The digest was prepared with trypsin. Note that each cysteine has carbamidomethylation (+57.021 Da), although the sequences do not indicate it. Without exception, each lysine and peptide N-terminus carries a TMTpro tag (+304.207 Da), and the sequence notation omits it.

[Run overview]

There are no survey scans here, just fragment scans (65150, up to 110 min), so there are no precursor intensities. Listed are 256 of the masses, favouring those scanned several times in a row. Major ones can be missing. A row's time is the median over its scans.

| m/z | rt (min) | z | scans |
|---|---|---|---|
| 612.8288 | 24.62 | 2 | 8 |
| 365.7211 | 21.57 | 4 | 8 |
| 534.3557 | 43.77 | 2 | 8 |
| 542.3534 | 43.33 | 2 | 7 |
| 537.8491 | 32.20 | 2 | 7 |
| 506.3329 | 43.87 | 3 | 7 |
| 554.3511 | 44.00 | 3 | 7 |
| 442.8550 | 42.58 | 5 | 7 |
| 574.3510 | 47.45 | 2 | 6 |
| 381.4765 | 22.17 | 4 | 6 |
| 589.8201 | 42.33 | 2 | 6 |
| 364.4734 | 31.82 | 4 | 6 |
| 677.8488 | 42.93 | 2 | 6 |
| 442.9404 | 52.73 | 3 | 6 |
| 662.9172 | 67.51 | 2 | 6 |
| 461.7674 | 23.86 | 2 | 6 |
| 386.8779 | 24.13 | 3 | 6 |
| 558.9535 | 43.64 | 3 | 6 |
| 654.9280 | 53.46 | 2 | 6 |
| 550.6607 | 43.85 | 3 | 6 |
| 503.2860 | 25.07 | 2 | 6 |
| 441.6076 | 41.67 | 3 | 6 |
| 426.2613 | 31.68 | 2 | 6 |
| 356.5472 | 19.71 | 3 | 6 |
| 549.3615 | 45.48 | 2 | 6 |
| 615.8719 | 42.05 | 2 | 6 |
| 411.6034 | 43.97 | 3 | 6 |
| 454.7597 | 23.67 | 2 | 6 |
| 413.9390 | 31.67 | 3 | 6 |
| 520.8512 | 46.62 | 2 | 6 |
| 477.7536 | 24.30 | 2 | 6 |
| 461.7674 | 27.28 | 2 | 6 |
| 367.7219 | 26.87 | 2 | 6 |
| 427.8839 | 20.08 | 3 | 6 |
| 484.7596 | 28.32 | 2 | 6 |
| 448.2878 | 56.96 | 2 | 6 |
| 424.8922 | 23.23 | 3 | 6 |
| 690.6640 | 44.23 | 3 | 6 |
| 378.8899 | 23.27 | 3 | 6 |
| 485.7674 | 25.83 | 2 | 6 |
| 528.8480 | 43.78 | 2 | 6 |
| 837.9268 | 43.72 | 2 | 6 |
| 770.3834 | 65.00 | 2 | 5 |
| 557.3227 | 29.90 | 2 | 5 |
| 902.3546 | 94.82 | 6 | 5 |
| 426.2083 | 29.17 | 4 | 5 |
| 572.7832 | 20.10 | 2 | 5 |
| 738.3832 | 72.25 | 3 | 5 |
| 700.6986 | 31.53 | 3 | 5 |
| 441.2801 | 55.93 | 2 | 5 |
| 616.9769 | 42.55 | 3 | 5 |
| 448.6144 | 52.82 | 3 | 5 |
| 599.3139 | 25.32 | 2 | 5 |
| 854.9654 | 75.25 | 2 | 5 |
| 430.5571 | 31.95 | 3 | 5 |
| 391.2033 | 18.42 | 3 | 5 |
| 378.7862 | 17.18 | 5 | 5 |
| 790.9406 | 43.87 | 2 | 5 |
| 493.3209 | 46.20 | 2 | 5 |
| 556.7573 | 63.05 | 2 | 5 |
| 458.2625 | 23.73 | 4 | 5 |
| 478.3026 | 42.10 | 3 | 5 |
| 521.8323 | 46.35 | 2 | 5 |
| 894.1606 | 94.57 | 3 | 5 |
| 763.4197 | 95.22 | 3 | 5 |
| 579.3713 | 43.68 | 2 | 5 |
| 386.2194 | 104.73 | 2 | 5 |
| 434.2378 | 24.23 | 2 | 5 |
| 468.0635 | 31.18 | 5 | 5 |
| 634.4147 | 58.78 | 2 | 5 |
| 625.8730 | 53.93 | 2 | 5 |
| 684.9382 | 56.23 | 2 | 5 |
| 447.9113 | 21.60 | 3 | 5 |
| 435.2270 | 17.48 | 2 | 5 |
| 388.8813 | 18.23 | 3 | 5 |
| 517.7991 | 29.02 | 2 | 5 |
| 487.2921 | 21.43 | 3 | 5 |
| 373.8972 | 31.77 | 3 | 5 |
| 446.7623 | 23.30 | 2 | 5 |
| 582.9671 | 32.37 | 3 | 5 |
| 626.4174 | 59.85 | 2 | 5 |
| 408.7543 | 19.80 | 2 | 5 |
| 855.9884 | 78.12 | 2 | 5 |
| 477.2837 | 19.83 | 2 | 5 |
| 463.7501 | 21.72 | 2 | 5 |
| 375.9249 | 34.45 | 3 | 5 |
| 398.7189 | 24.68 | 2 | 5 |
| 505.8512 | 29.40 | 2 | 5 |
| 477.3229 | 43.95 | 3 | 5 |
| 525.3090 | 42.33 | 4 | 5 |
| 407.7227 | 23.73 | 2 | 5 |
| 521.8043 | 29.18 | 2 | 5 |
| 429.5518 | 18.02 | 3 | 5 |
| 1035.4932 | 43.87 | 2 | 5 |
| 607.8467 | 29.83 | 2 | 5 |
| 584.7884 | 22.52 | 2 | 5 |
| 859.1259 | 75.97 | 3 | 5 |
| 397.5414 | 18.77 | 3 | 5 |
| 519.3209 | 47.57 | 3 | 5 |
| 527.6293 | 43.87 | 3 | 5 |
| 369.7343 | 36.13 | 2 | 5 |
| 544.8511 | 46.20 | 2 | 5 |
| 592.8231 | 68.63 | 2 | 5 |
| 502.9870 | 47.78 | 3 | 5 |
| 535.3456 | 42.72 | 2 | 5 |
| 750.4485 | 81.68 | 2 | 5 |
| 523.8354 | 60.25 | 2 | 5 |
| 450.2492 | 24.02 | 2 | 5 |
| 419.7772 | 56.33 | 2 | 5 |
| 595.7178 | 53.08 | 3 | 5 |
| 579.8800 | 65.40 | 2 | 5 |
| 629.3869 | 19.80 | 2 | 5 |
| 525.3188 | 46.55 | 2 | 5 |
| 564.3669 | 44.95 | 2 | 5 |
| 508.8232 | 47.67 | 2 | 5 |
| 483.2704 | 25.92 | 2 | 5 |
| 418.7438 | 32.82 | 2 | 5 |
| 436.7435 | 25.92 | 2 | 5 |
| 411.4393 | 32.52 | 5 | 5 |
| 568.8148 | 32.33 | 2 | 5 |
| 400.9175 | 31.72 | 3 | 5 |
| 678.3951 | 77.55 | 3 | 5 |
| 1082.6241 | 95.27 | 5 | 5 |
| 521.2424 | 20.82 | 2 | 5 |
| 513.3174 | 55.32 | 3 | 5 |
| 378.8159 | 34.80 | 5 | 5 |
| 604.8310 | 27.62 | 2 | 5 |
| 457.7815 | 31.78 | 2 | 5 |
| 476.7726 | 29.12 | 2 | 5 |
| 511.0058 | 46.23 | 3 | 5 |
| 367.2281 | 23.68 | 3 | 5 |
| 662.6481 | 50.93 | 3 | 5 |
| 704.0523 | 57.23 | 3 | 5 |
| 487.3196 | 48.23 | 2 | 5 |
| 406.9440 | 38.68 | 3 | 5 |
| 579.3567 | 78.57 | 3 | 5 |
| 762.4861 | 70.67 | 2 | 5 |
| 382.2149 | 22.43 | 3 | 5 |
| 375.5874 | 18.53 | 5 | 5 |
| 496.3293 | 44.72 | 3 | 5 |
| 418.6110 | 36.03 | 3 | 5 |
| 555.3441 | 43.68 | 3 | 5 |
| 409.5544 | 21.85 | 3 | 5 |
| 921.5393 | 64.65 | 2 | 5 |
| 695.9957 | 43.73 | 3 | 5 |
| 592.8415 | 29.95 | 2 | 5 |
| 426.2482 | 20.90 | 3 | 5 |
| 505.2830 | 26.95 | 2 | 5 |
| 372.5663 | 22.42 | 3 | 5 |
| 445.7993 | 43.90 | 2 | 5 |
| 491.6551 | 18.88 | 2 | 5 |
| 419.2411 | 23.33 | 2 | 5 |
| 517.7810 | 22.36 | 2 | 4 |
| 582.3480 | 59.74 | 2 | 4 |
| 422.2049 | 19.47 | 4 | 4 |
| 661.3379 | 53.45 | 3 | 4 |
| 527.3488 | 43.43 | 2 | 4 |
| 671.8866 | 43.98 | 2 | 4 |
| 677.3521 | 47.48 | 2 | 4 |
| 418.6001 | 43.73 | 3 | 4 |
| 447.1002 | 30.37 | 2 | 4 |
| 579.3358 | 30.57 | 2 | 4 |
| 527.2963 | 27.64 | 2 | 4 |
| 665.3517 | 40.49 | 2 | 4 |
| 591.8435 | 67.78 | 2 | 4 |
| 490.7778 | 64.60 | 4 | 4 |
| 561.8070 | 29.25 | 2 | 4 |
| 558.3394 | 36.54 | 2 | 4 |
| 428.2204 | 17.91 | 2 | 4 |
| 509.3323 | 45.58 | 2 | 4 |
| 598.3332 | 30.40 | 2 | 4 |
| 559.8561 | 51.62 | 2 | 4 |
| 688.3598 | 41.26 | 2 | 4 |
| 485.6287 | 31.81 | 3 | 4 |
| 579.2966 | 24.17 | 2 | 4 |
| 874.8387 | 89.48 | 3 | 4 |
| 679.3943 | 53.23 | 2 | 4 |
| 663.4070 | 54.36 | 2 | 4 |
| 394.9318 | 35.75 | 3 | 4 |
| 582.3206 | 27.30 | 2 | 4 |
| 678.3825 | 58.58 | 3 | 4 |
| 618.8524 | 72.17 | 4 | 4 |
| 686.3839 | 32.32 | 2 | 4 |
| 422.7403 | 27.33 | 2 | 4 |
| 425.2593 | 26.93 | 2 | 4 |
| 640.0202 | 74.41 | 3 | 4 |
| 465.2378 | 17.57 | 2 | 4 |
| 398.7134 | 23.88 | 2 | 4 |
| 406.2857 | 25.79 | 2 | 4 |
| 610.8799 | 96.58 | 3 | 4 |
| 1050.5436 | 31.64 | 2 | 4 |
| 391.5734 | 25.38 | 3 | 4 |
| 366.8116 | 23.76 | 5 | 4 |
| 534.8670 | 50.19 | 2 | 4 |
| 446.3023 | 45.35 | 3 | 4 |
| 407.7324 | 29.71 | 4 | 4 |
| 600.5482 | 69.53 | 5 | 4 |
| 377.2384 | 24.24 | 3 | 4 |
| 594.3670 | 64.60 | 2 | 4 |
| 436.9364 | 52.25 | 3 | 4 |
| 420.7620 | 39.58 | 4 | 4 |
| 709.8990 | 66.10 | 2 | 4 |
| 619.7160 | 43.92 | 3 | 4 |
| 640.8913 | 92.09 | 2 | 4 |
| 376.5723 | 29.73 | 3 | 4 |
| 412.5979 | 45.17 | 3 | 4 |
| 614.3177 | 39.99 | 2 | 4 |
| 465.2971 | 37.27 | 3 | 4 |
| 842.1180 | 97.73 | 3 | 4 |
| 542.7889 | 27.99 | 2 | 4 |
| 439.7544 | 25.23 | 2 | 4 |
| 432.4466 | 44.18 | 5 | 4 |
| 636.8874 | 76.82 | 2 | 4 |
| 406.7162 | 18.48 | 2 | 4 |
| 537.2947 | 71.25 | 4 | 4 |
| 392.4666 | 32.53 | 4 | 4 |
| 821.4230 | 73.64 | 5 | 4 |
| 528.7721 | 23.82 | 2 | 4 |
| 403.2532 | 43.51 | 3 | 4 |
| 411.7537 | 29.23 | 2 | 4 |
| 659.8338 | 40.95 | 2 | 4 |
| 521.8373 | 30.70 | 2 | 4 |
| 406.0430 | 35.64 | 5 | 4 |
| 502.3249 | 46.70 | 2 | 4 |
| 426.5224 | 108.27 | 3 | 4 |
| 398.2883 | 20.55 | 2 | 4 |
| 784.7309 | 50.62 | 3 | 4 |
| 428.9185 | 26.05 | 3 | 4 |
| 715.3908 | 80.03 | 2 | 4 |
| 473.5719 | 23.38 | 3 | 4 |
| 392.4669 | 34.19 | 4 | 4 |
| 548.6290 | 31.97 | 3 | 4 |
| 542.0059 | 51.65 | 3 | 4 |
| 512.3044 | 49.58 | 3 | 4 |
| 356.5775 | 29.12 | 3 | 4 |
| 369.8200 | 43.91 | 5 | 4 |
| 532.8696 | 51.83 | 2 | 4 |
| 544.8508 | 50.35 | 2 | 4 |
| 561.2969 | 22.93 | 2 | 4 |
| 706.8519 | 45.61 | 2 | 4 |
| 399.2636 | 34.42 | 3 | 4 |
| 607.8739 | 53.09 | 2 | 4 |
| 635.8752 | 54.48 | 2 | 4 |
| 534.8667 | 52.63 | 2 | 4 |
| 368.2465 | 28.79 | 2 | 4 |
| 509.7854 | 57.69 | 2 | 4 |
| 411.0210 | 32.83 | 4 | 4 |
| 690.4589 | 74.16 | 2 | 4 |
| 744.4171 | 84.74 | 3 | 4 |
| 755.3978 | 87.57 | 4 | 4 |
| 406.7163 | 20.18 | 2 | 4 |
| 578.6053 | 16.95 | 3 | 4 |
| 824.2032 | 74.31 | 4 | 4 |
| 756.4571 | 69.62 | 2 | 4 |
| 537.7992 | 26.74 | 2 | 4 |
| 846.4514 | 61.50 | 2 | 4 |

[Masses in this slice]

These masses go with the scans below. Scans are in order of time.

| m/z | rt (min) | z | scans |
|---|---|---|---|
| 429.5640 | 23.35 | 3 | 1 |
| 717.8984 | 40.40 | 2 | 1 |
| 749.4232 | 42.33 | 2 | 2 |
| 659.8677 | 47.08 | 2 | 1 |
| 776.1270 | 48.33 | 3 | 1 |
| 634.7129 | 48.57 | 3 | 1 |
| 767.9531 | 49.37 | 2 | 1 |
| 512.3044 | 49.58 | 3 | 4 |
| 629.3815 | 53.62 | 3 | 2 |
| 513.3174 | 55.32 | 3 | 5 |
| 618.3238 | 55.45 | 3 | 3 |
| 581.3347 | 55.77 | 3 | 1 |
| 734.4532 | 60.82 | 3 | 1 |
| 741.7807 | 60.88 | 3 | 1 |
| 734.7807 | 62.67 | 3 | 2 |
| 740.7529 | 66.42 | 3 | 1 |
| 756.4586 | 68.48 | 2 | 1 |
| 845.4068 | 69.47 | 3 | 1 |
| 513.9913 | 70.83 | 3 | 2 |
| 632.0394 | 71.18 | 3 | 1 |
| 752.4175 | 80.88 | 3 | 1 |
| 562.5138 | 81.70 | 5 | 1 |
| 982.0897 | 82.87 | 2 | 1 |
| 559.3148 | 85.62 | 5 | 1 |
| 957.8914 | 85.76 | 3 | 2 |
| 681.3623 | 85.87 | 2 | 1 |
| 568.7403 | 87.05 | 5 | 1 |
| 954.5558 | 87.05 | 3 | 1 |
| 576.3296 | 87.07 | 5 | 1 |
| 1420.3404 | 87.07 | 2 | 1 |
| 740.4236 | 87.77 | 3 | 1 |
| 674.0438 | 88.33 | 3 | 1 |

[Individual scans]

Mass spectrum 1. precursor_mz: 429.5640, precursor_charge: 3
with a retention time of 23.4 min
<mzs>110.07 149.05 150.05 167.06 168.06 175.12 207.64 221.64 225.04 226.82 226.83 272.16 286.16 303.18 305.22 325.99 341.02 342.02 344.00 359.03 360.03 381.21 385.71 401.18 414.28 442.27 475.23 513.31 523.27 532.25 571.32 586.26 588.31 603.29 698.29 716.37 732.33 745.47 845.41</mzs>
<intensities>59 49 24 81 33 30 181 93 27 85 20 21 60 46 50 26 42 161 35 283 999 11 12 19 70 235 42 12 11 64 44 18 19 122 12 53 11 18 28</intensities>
Ions assigned: -
Top hit: no confident match

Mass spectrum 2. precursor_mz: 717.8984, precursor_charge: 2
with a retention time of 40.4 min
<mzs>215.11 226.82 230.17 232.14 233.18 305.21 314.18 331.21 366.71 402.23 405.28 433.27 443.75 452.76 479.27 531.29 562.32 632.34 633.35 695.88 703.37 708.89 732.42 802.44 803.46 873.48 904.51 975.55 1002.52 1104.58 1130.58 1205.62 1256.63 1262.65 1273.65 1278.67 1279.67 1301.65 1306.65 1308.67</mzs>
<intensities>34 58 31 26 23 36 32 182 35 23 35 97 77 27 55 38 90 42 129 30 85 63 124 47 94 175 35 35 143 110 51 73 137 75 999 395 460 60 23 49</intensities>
Ions assigned:
y2 +GR: 232.14
y3 +V: 331.21
y5 +AE: 531.29
y6 +T: 632.34
y7 +A: 703.37
y8 +V: 802.44
y9 +A: 873.48
y10 +E: 1002.52
b1 +Q: 433.27
b2 +E: 562.32
b3 +A: 633.35
b4 +V: 732.42
b5 +A: 803.46
b6 +T: 904.51
b7 +A: 975.55
b8 +E: 1104.58
y2-NH3: 215.11
y3-NH3: 314.18
a1: 405.28
parent-H2O++: 708.89
intact tag: 305.21
Top hit: QEAVATAEVGR (99%)

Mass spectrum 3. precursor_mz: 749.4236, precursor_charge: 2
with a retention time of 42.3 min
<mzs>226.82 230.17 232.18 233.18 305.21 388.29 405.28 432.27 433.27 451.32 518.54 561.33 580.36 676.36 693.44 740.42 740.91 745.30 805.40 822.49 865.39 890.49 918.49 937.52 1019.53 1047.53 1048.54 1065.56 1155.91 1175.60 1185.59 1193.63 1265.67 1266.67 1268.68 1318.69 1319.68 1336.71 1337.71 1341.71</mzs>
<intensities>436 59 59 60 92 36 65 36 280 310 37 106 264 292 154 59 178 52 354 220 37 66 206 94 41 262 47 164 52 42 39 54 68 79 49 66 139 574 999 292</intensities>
Ions assigned:
y1 +K: 451.32
y2 +E: 580.36
y3 +I: 693.44
y4 +E: 822.49
y5 +D: 937.52
b1 +Q: 433.27
b2 +Q: 561.33
b3 +D: 676.36
b4 +E: 805.40
b5 +I: 918.49
b6 +E: 1047.53
y6-NH3: 1048.54
a1: 405.28
a5: 890.49
a6: 1019.53
parent-H2O++: 740.42
parent-NH3++: 740.91
intact tag: 305.21
Top hit: QQDEIEK (99%)

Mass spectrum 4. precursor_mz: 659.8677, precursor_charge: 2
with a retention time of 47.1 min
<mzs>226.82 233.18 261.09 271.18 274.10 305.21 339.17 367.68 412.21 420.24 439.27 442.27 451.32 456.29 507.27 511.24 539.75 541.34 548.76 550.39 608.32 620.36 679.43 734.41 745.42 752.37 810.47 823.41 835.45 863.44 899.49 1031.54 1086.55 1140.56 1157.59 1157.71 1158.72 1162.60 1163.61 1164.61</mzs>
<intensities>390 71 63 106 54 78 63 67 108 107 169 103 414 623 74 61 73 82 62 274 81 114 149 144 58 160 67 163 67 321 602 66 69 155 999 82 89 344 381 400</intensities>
Ions assigned:
y4: 456.29
y8: 899.49
b1 +D: 420.24
b2 +S: 507.27
b3 +I: 620.36
b4 +N: 734.41
b5 +E: 863.44
b7 +PA: 1031.54
y2-NH3: 271.18
y4-NH3: 439.27
a5: 835.45
intact tag: 305.21
Top hit: DSINEPALR (99%)

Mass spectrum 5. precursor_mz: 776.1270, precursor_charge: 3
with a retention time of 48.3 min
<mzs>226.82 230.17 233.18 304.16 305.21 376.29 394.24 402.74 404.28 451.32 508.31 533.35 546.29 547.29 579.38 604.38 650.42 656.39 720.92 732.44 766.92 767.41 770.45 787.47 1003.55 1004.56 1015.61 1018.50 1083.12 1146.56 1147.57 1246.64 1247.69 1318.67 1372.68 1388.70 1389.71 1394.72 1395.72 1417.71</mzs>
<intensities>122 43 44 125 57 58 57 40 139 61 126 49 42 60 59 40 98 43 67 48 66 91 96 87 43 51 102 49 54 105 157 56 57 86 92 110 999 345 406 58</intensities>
Ions assigned:
y1 +K: 451.32
y2 +Q: 579.38
y3 +A: 650.42
y4 +H: 787.47
y4++: 394.24
y9++: 656.39
b3 +YKD: 1015.61
b3++: 508.31
b7++: 720.92
b8++ +V: 770.45
intact tag: 305.21
Top hit: YKDPQTVVHAQK (99%)

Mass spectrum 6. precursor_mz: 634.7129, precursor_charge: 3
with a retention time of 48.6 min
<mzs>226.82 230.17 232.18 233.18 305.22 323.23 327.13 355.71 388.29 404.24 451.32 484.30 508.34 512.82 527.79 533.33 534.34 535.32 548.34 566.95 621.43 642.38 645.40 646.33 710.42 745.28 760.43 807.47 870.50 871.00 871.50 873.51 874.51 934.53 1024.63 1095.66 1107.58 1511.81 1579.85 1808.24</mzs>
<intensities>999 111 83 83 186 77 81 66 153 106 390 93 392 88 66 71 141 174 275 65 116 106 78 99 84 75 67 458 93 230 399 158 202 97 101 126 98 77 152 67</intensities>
Ions assigned:
y1 +K: 451.32
y2 +G: 508.34
y3 +W(+15.99): 710.42
y3++: 355.71
y4 +P: 807.47
y4++: 404.24
b3++ +KTE: 484.30
b4 +G: 1024.63
b4++: 512.82
b5 +A: 1095.66
b5++: 548.34
intact tag: 305.22
Top hit: KTEGAPW(+15.99)GK (90%)

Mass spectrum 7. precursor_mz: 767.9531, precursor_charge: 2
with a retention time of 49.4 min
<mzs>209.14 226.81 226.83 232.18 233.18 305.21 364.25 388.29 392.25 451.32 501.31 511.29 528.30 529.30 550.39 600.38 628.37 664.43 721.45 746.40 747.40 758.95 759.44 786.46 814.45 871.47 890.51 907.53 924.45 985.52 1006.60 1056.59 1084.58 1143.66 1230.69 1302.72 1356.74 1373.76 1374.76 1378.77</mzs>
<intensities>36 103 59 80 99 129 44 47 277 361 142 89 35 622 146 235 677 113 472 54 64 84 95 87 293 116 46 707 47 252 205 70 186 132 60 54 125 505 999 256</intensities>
Ions assigned:
y1 +K: 451.32
y2 +V: 550.39
y3 +N: 664.43
y4 +G: 721.45
y5 +W: 907.53
y6 +V: 1006.60
y7 +H: 1143.66
b1 +S: 392.25
b2 +H: 529.30
b3 +V: 628.37
b4 +W: 814.45
b5 +G: 871.47
b6 +N: 985.52
b7 +V: 1084.58
y5-NH3: 890.51
b2-H2O: 511.29
a1: 364.25
a2: 501.31
a3: 600.38
a4: 786.46
a7: 1056.59
parent-H2O++: 758.95
parent-NH3++: 759.44
intact tag: 305.21
Top hit: SHVWGNVK (99%)

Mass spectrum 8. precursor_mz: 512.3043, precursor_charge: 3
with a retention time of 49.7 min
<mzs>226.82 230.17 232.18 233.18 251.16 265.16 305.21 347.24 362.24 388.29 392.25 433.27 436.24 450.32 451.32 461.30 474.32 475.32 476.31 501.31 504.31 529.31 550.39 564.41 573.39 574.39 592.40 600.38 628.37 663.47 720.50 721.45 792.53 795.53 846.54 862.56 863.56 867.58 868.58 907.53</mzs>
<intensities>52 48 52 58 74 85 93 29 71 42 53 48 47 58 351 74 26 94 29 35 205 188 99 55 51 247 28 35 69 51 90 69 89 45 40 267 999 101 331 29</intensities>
The same neutral mass as scan 7, at another charge and at about the same time. Recurring here: that scan's b1, b2, b3, y1, y2, y4 and y5.
Ions assigned:
y1 +K: 451.32
y2 +V: 550.39
y4 +GN: 721.45
y5 +W: 907.53
b1 +S: 392.25
b2 +H: 529.31
b2++: 265.16
b3 +V: 628.37
b5++ +WG: 436.24
a2: 501.31
a3: 600.38
intact tag: 305.21
Top hit: SHVWGNVK (99%)

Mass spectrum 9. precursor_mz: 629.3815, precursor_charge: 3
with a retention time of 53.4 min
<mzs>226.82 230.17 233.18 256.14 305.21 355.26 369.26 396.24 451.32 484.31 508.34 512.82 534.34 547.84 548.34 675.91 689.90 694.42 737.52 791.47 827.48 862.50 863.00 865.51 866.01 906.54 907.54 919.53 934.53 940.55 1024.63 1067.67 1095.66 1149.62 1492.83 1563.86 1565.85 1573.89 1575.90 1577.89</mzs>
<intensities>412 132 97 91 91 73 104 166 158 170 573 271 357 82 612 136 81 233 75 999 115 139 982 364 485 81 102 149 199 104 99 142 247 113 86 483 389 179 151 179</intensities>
Against scan 6, the neutral mass is about 15.99 Da lighter. Recurring here: scan 6's b3++, b4, b4++, b5, b5++, y1 and y2. Moved by the same mass, divided by the ion's charge: that scan's y3 to 694.42, y4 to 791.47, y4++ to 396.24.
Ions assigned:
y1 +K: 451.32
y2 +G: 508.34
y3 +W: 694.42
y4 +P: 791.47
y4++: 396.24
y5 +A: 862.50
y6 +G: 919.53
y8 +TE: 1149.62
b1 +K: 737.52
b1++: 369.26
b3++ +TE: 484.31
b4 +G: 1024.63
b4++: 512.82
b5 +A: 1095.66
b5++: 548.34
b7++ +PW: 689.90
a5: 1067.67
intact tag: 305.21
Top hit: KTEGAPWGK (99%)

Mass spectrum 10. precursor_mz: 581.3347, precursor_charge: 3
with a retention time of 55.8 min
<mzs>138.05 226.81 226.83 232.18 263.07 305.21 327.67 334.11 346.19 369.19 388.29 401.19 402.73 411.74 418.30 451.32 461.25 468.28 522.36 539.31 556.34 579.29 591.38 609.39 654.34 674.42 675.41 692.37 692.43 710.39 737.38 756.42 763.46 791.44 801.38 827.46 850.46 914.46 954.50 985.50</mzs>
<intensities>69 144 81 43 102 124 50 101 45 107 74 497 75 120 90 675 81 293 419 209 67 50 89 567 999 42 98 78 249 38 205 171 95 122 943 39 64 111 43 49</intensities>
Ions assigned:
y1 +K: 451.32
y3 +SH: 675.41
b3 +GCG: 579.29
b4 +I: 692.37
b5 +V: 791.44
b6 +Y: 954.50
intact tag: 305.21
Top hit: GCGIVYISHK (80%)
Likely co-fragmented peptide: YADM(+15.99)LAM(+15.99)SAK/3 at m/z 580.98, with y2 522.36, b2 539.31, y3 609.39, b3 654.34, y4 756.42, b4 801.38, y5 827.46, b5 914.46, b6 985.50

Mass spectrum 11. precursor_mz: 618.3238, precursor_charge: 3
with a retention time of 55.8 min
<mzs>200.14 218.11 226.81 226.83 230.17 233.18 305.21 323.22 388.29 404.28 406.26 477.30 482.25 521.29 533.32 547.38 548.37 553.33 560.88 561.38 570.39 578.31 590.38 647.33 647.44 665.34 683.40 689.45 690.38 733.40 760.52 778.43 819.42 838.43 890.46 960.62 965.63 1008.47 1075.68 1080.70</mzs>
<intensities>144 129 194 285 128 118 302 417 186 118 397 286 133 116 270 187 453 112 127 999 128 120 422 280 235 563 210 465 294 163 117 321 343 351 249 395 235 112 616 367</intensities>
Ions assigned: -
Top hit: none found

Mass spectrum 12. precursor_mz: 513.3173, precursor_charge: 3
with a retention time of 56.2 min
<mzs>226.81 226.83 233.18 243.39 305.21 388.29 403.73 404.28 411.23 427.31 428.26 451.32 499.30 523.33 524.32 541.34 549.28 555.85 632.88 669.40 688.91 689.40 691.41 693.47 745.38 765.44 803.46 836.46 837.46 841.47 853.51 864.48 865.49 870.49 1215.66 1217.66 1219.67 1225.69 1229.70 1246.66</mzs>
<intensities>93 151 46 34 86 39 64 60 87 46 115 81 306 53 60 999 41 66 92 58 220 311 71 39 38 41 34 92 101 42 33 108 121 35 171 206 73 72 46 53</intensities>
Ions assigned: -
Top hit: no confident match

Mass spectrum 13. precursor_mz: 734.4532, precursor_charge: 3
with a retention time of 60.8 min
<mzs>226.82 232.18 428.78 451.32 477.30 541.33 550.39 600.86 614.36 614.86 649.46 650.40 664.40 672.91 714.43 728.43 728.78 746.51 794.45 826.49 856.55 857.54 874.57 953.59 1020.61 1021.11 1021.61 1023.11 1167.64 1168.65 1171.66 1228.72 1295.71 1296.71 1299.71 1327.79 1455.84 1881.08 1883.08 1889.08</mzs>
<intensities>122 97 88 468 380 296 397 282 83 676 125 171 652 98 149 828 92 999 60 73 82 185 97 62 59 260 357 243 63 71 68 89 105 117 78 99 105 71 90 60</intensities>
Ions assigned:
y1 +K: 451.32
y2 +V: 550.39
y3 +V: 649.46
y4 +P: 746.51
y5 +Q: 874.57
b3 +TKD: 953.59
b3++: 477.30
b4++ +Q: 541.33
b5 +F: 1228.72
b5++: 614.86
b6 +V: 1327.79
b6++: 664.40
b7 +Q: 1455.84
b7++: 728.43
b9++ +PV: 826.49
y5-NH3: 857.54
parent-NH3+++: 728.78
Top hit: TKDQFVQPVVK (99%)

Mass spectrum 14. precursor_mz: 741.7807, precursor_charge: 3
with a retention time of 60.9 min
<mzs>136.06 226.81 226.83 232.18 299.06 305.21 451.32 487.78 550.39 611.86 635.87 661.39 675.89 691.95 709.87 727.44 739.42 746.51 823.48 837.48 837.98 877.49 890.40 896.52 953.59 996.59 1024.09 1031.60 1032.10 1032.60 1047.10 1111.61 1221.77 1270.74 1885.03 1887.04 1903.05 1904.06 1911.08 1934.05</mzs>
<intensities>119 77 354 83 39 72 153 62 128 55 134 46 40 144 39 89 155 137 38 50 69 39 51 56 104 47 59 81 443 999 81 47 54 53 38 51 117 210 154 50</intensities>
Ions assigned: -
Top hit: no confident match

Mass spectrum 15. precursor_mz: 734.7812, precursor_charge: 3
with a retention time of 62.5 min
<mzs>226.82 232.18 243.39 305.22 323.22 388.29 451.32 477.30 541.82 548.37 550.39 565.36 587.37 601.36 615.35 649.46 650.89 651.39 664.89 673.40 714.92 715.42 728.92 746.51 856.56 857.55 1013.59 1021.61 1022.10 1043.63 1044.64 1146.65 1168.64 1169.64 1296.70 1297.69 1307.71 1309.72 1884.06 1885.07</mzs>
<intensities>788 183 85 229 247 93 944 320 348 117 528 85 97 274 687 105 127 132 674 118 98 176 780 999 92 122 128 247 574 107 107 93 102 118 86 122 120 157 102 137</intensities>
Compared with scan 13, this peptide measures about 0.98 Da heavier. Recurring here: that scan's b3++, y1, y2, y3 and y4. Moved by the same mass, divided by the ion's charge: that scan's b4++ to 541.82, b5++ to 615.35, b6++ to 664.89, b7++ to 728.92.
Ions assigned:
y1 +K: 451.32
y2 +V: 550.39
y3 +V: 649.46
y4 +P: 746.51
b3++ +TKD: 477.30
b4++ +Q(+0.98): 541.82
b5++ +F: 615.35
b6++ +V: 664.89
b7++ +Q: 728.92
intact tag: 305.22
Top hit: TKDQ(+0.98)FVQPVVK (99%)

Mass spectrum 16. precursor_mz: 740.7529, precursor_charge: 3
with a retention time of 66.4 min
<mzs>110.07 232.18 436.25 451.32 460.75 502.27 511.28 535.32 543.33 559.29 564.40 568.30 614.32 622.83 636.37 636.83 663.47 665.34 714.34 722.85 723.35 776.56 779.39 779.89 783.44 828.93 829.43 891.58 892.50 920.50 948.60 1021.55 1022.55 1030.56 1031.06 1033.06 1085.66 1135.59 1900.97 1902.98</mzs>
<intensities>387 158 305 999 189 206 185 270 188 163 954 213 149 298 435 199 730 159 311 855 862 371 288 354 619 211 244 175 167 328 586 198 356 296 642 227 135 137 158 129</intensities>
Ions assigned:
y1 +K: 451.32
y2 +I: 564.40
y3 +V: 663.47
y4 +I: 776.56
y5 +D: 891.58
y6 +G: 948.60
y7 +H: 1085.66
y7++: 543.33
b1 +M: 436.25
b2 +V: 535.32
b3 +T: 636.37
b4 +F: 783.44
b5 +H: 920.50
b5++: 460.75
b6 +T: 1021.55
b6++: 511.28
b7 +N: 1135.59
b7++: 568.30
b8++ +H: 636.83
b9++ +G: 665.34
b10++ +D: 722.85
b11++ +I: 779.39
b12++ +V: 828.93
b6-H2O++: 502.27
b7-H2O++: 559.29
b10-NH3++: 714.34
a5: 892.50
immonium H: 110.07
b10++ M+1: 723.35
b11++ M+1: 779.89
b12++ M+1: 829.43
Top hit: MVTFHTNHGDIVIK (99%)

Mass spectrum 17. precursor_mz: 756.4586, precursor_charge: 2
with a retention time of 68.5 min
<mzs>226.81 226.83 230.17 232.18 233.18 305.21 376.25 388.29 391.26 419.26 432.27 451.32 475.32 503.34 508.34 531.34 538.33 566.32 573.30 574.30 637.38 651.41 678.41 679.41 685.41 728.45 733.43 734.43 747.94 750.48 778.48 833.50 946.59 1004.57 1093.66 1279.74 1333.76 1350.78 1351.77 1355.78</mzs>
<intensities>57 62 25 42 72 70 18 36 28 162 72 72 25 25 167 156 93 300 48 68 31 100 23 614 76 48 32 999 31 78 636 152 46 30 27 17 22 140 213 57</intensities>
Ions assigned:
y1 +K: 451.32
y2 +G: 508.34
y3 +Q(+0.98): 637.38
y4 +P: 734.43
y5 +V: 833.50
y6 +L: 946.59
y7 +F: 1093.66
b1 +N: 419.26
b2 +F: 566.32
b3 +L: 679.41
b4 +V: 778.48
b6 +PQ(+0.98): 1004.57
a1: 391.26
a2: 538.33
a3: 651.41
a4: 750.48
parent-NH3++: 747.94
intact tag: 305.21
Top hit: NFLVPQ(+0.98)GK (99%)

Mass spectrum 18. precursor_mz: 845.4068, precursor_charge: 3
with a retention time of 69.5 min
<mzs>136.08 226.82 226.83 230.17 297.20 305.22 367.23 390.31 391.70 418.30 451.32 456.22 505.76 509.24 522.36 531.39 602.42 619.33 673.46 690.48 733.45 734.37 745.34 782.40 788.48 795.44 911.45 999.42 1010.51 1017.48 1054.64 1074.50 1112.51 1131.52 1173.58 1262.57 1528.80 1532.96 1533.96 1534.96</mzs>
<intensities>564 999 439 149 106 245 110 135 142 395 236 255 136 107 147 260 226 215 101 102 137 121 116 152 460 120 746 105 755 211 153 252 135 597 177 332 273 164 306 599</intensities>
Ions assigned:
y6: 734.37
y9 +PGE: 1017.48
y9++: 509.24
y10 +G: 1074.50
y11 +G: 1131.52
y12 +M: 1262.57
b3 +EQG: 619.33
b4 +Y: 782.40
b5 +E: 911.45
b6 +V: 1010.51
b7 +Y: 1173.58
immonium Y: 136.08
intact tag: 305.22
Top hit: EQGYEVYVMGGPGEETLSER (99%)

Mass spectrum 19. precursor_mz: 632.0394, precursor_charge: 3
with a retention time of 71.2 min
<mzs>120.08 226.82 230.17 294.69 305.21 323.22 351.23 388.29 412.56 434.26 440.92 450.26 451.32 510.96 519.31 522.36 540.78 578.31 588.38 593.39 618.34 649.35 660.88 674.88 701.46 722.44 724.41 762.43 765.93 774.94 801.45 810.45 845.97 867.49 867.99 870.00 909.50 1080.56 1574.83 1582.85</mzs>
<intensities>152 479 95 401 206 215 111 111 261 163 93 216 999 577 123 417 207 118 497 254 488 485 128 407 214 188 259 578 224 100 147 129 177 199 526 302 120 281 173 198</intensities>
Ions assigned:
y1 +K: 451.32
y2 +H: 588.38
y2++: 294.69
y3 +I: 701.46
y3++: 351.23
b1 +E: 434.26
b3 +SG: 578.31
b4 +A: 649.35
b5 +I: 762.43
b6 +F: 909.50
b8 +NG: 1080.56
immonium F: 120.08
intact tag: 305.21
Top hit: ESGAIFNGIIHK (99%)

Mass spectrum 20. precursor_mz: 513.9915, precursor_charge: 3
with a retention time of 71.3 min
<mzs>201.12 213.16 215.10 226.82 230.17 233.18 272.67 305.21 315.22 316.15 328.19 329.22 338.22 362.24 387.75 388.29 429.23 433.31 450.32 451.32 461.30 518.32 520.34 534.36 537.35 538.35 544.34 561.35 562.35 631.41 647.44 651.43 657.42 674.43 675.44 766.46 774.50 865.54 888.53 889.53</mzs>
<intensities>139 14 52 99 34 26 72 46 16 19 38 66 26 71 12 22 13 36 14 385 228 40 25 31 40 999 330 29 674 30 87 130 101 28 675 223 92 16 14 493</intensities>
Ions assigned:
y1 +K: 451.32
y2 +S: 538.35
y3 +I: 651.43
y4 +D: 766.46
y5 +V: 865.54
b1 +G: 362.24
b2 +V: 461.30
b3 +T: 562.35
b4 +L: 675.44
b5 +V: 774.50
b6 +D: 889.53
y2-H2O: 520.34
b3-H2O: 544.34
b4-H2O: 657.42
a2: 433.31
a3: 534.36
a4: 647.44
int VT: 201.12
int LV: 213.16
int VD: 215.10
int DIS: 316.15
int LVD: 328.19
int TLVD: 429.23
intact tag: 305.21
Top hit: GVTLVDISK (99%)

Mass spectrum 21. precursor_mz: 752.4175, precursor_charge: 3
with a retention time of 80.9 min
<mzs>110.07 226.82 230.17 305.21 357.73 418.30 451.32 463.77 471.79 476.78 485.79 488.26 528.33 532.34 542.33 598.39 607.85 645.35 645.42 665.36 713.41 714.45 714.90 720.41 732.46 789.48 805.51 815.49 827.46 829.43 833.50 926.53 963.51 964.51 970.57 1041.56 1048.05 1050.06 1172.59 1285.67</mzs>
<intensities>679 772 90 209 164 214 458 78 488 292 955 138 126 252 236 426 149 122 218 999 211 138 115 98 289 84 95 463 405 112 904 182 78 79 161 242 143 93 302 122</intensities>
Ions assigned:
y1 +K: 451.32
y2 +F: 598.39
y3 +D: 713.41
y4 +N: 827.46
y5 +V: 926.53
y6 +D: 1041.56
y7 +M: 1172.59
y8 +L: 1285.67
b1 +L: 418.30
b2 +N: 532.34
b3 +I: 645.42
b4 +S: 732.46
b5 +T: 833.50
b6 +H: 970.57
b6++: 485.79
b7++ +L: 542.33
b8++ +M: 607.85
b9++ +D: 665.36
b10++ +V: 714.90
b12++ +ND: 829.43
b4-H2O: 714.45
b5-H2O: 815.49
b6-H2O++: 476.78
a5: 805.51
immonium H: 110.07
intact tag: 305.21
Top hit: LNISTHLMDVNDFK (99%)

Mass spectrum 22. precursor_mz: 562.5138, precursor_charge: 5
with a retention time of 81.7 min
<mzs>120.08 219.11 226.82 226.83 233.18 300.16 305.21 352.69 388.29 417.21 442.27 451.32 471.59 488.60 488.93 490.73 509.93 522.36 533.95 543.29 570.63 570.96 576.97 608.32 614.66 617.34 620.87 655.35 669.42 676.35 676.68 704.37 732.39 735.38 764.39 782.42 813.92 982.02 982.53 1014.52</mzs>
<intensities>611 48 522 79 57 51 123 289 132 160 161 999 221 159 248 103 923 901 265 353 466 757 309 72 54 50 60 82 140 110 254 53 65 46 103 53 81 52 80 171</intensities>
Ions assigned:
y1 +K: 451.32
y2 +A: 522.36
y3 +F: 669.42
b1 +H: 442.27
b3 +FD: 704.37
b3++: 352.69
b4++ +E: 417.21
b5++ +M(+15.99): 490.73
b6+++ +K: 471.59
b7++ +D: 764.39
b7+++: 509.93
b8++ +V: 813.92
b12+++: 676.35
int FA: 219.11
int IAD: 300.16
immonium F: 120.08
intact tag: 305.21
b12+++ M+1: 676.68
Top hit: HFDEM(+15.99)KDVTIADLFAK (99%)

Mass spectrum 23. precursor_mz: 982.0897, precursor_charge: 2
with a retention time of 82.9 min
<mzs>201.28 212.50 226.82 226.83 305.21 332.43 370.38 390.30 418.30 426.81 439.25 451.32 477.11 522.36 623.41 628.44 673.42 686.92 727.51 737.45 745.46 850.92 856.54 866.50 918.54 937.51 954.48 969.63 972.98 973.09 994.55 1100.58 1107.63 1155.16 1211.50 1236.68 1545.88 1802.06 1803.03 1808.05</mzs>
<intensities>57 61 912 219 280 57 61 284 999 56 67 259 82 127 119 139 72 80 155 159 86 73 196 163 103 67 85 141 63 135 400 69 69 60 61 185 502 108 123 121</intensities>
Ions assigned:
y1 +K: 451.32
y2 +A: 522.36
y3 +T: 623.41
y4 +N: 737.45
y5 +E: 866.50
y7 +GA: 994.55
y8 +L: 1107.63
y9 +E: 1236.68
y12 +PLV: 1545.88
b1 +L: 418.30
b3 +PL: 628.44
b4 +V: 727.51
b5 +E: 856.54
b6 +L: 969.63
a1: 390.30
parent-H2O++: 973.09
intact tag: 305.21
Top hit: LPLVELGAENTAK (99%)

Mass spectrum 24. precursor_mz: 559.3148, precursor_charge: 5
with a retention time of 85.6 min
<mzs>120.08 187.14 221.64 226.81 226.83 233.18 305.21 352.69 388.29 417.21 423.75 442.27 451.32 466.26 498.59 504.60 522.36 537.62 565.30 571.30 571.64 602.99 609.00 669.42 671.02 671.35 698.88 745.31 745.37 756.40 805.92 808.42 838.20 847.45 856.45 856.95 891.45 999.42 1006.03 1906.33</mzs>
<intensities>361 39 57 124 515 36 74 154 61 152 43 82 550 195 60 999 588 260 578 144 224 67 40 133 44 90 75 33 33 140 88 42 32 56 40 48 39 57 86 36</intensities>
Against scan 22, this peptide measures about 15.99 Da lighter. Recurring here: that scan's b1, b3++, b4++, y1, y2 and y3. Moved by the same mass, divided by the ion's charge: that scan's b6+++ to 466.26, b7++ to 756.40, b7+++ to 504.60, b8++ to 805.92, b12+++ to 671.02.
Ions assigned:
y1 +K: 451.32
y2 +A: 522.36
y3 +F: 669.42
b1 +H: 442.27
b1++: 221.64
b3++ +FD: 352.69
b4++ +E: 417.21
b6++ +MK: 698.88
b6+++: 466.26
b7++ +D: 756.40
b7+++: 504.60
b8++ +V: 805.92
b8+++: 537.62
b9++ +T: 856.45
b9+++: 571.30
b10+++ +I: 609.00
b12++ +AD: 1006.03
b12+++: 671.02
b9-H2O++: 847.45
int DEMK: 808.42
immonium F: 120.08
intact tag: 305.21
b9+++ M+1: 571.64
b12+++ M+1: 671.35
b9++ M+1: 856.95
Top hit: HFDEMKDVTIADLFAK (99%)

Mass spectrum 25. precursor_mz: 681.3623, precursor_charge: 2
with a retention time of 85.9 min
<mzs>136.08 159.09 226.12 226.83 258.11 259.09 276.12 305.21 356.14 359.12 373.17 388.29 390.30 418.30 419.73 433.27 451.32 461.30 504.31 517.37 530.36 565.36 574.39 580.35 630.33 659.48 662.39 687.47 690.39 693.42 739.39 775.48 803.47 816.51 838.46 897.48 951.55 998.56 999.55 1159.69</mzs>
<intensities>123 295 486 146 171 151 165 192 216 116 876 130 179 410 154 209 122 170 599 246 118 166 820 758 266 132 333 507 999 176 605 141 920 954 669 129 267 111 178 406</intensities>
Ions assigned:
y2 +QE: 276.12
y3 +P: 373.17
b2 +GA: 433.27
b3 +A: 504.31
b4 +W: 690.39
b5 +L: 803.47
y2-H2O: 258.11
y2-NH3: 259.09
y3-NH3: 356.14
a4: 662.39
a5: 775.48
immonium W: 159.09
intact tag: 305.21
Top hit: GAAWLWPQE (99%)
Likely co-fragmented peptide: IVGLEIGADDYIPKPFNPR/4 at m/z 681.39, with b2 517.37, b3 574.39, y5 630.33, b4 687.47, b5 816.51, y7 1159.69

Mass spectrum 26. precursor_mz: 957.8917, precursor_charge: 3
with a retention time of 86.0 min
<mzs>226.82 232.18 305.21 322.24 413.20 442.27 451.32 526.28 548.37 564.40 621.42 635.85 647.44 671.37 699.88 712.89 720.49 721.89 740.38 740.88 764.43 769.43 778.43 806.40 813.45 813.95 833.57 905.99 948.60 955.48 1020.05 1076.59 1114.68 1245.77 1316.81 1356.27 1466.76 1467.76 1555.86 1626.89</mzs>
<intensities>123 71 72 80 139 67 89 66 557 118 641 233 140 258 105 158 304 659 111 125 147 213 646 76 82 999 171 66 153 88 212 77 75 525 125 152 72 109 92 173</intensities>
Ions assigned:
y2 +KI: 564.40
y3 +G: 621.42
y4 +V: 720.49
y5 +L: 833.57
y6 +D: 948.60
y9 +PSL: 1245.77
y10 +A: 1316.81
b5++: 635.85
b6++ +A: 671.37
b7++ +T: 721.89
b8 +L: 1555.86
b8++: 778.43
b9 +A: 1626.89
b9++: 813.95
b11++ +PS: 905.99
b13++ +LD: 1020.05
b14++ +L: 1076.59
b7-H2O++: 712.89
b8-H2O++: 769.43
int PSLD: 413.20
int PSLDL: 526.28
intact tag: 305.21
Top hit: W(+31.99)KEGEATLAPSLDLVGKI (85%)

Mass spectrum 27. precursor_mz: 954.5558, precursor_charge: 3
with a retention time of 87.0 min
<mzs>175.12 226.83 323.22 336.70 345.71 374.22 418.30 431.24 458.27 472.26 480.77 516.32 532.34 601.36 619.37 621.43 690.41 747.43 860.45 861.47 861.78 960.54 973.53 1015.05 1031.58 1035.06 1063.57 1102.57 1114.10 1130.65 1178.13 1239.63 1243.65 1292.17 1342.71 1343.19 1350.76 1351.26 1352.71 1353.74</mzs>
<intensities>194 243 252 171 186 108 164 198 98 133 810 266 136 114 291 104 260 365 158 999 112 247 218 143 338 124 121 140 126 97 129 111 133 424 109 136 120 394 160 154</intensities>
Ions assigned:
y3 +GKI: 621.43
b13++: 1015.05
b5-NH3: 1243.65
Top hit: WKEGEATLAPSLDLVGKI with a sodium ion in place of a proton (+21.982 Da) (unlocalised) (40%)

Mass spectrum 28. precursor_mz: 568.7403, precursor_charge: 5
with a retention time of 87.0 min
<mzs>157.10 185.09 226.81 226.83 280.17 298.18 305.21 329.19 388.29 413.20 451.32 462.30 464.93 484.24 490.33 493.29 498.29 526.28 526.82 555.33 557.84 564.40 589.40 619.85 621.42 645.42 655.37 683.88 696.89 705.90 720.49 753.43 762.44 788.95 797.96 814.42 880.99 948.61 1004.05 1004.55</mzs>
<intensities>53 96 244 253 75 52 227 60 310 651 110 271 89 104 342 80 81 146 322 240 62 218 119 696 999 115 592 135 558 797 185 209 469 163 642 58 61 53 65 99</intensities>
Compared with scan 26, the neutral mass is about 31.99 Da lighter. Shared peaks include scan 26's y2, y3, y4 and y6. Shifted by that mass, divided by the ion's charge: that scan's b5++ to 619.85, b6++ to 655.37, b7++ to 705.90, b8++ to 762.44, b9++ to 797.96.
Ions assigned:
y2 +KI: 564.40
y3 +G: 621.42
y4 +V: 720.49
y6 +DL: 948.61
b2++ +WK: 462.30
b3++ +E: 526.82
b4++ +G: 555.33
b5++ +E: 619.85
b6++ +A: 655.37
b7++ +T: 705.90
b8++ +L: 762.44
b9++ +A: 797.96
b13++: 1004.05
b7-H2O++: 696.89
b8-H2O++: 753.43
b9-H2O++: 788.95
b11-H2O++: 880.99
int VG: 157.10
int PS: 185.09
int PSL-H2O: 280.17
int PSL: 298.18
int PSLD: 413.20
int GK: 490.33
int PSLDL: 526.28
int VGK: 589.40
intact tag: 305.21
b13++ M+1: 1004.55
Top hit: WKEGEATLAPSLDLVGKI (99%)

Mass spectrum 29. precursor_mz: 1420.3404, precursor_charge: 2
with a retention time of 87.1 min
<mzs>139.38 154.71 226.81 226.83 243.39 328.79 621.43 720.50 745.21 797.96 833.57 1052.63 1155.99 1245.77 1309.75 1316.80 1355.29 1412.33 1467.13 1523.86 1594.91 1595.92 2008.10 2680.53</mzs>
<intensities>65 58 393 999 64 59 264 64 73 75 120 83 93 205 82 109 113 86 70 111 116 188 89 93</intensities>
Same neutral mass as scan 28, at another charge and at about the same time. Recurring here: that scan's b9++, y3 and y4.
Ions assigned:
y3 +GKI: 621.43
y4 +V: 720.50
y5 +L: 833.57
y9: 1245.77
y10 +A: 1316.80
b3 +WKE: 1052.63
b6 +GEA: 1309.75
b8 +TL: 1523.86
b9 +A: 1594.91
b9++: 797.96
b9 M+1: 1595.92
Top hit: WKEGEATLAPSLDLVGKI (90%)

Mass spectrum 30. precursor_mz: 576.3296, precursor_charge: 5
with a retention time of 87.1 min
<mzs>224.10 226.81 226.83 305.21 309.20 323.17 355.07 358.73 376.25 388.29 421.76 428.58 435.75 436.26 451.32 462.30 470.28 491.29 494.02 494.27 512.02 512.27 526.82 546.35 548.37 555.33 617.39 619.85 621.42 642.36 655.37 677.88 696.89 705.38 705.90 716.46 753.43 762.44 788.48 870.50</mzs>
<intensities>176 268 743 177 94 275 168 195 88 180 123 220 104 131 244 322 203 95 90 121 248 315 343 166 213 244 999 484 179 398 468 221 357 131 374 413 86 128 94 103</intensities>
Against scan 28, the neutral mass is about 37.95 Da heavier. Recurring here: scan 28's b2++, b3++, b4++, b5++, b6++, b7++, b8++ and y3.
Ions assigned:
y3 +GKI: 621.42
y9++: 642.36
y10++ +A: 677.88
b1 +W: 491.29
b2++ +K: 462.30
b3++ +E: 526.82
b4++ +G: 555.33
b5++ +E: 619.85
b6++ +A: 655.37
b7++ +T: 705.90
b8++ +L: 762.44
b7-H2O++: 696.89
b8-H2O++: 753.43
intact tag: 305.21
Top hit: WKEGEATLAPSLDLVGKI plus a calcium ion in place of two protons (+37.947 Da), site not determined (90%)

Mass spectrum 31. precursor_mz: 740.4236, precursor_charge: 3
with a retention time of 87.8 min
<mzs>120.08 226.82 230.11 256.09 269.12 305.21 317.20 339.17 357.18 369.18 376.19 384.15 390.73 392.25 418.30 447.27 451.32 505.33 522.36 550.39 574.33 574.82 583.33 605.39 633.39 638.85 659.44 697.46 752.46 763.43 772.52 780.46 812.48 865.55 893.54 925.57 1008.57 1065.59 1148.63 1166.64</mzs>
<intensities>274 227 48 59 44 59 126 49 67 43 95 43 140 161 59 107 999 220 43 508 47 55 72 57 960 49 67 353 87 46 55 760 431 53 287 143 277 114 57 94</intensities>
Ions assigned:
y1 +K: 451.32
y2 +V: 550.39
y3 +F: 697.46
y4 +D: 812.48
y5 +L: 925.57
b1 +S: 392.25
b2 +L: 505.33
b3 +Q: 633.39
b4 +F: 780.46
b5 +L: 893.54
b6 +D: 1008.57
b7 +G: 1065.59
b8 +T: 1166.64
b4-NH3: 763.43
b8-H2O: 1148.63
a3: 605.39
a4: 752.46
a5: 865.55
int TQ: 230.11
int QLD: 357.18
int FLD: 376.19
immonium F: 120.08
intact tag: 305.21
Top hit: SLQFLDGTQLDFVK (99%)

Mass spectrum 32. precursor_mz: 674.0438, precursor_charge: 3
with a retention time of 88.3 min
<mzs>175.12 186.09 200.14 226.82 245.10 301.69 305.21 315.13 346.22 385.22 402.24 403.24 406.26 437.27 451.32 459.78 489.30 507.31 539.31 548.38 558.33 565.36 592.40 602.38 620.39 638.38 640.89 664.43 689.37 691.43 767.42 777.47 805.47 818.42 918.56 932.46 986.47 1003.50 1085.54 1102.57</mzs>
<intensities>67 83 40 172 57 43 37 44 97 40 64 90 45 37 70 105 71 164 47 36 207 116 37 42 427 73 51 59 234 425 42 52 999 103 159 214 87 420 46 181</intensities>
Ions assigned:
y1 +R: 175.12
y3 +NL: 402.24
y5 +GV: 558.33
y6 +M: 689.37
y7 +E: 818.42
y8 +N: 932.46
y9 +A: 1003.50
y10 +V: 1102.57
b1 +T: 406.26
b2 +T: 507.31
b3 +L: 620.39
b4 +A: 691.43
b5 +N: 805.47
b6 +I: 918.56
y3-NH3: 385.22
y9-NH3: 986.47
y10-NH3: 1085.54
b2-H2O: 489.30
b3-H2O: 602.38
a3: 592.40
a5: 777.47
int AN: 186.09
int ANE: 315.13
intact tag: 305.21
Top hit: TTLANIVANEMGVNLR (99%)

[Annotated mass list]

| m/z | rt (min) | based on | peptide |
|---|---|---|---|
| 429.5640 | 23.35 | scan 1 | unassigned |
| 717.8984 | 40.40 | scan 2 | QEAVATAEVGR |
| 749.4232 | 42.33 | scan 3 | QQDEIEK |
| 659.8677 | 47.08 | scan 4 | DSINEPALR |
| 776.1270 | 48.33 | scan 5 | YKDPQTVVHAQK |
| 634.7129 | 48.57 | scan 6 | KTEGAPW(+15.99)GK |
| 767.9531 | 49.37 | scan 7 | SHVWGNVK |
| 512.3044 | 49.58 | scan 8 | SHVWGNVK |
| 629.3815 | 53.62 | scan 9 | KTEGAPWGK |
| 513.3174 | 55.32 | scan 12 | unassigned |
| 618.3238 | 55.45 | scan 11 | unassigned |
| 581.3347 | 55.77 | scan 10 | GCGIVYISHK (uncertain) |
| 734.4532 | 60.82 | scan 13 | TKDQFVQPVVK |
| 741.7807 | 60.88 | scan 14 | unassigned |
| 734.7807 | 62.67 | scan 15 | TKDQ(+0.98)FVQPVVK |
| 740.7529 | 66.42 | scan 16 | MVTFHTNHGDIVIK |
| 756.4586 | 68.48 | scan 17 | NFLVPQ(+0.98)GK |
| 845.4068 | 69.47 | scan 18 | EQGYEVYVMGGPGEETLSER |
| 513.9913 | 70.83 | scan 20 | GVTLVDISK |
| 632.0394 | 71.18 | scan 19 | ESGAIFNGIIHK |
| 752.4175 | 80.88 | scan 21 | LNISTHLMDVNDFK |
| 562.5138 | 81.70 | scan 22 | HFDEM(+15.99)KDVTIADLFAK |
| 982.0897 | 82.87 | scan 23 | LPLVELGAENTAK |
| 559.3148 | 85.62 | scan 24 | HFDEMKDVTIADLFAK |
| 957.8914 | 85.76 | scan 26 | W(+31.99)KEGEATLAPSLDLVGKI |
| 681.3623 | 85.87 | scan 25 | GAAWLWPQE |
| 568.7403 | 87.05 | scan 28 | WKEGEATLAPSLDLVGKI |
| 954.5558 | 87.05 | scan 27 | WKEGEATLAPSLDLVGKI with a sodium ion in place of a proton (+21.982 Da); the site is not settled (only a guess) |
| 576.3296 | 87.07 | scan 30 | WKEGEATLAPSLDLVGKI with a calcium ion in place of two protons (+37.947 Da); the site is not settled |
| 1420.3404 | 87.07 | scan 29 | WKEGEATLAPSLDLVGKI |
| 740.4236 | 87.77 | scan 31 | SLQFLDGTQLDFVK |
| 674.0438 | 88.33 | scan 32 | TTLANIVANEMGVNLR |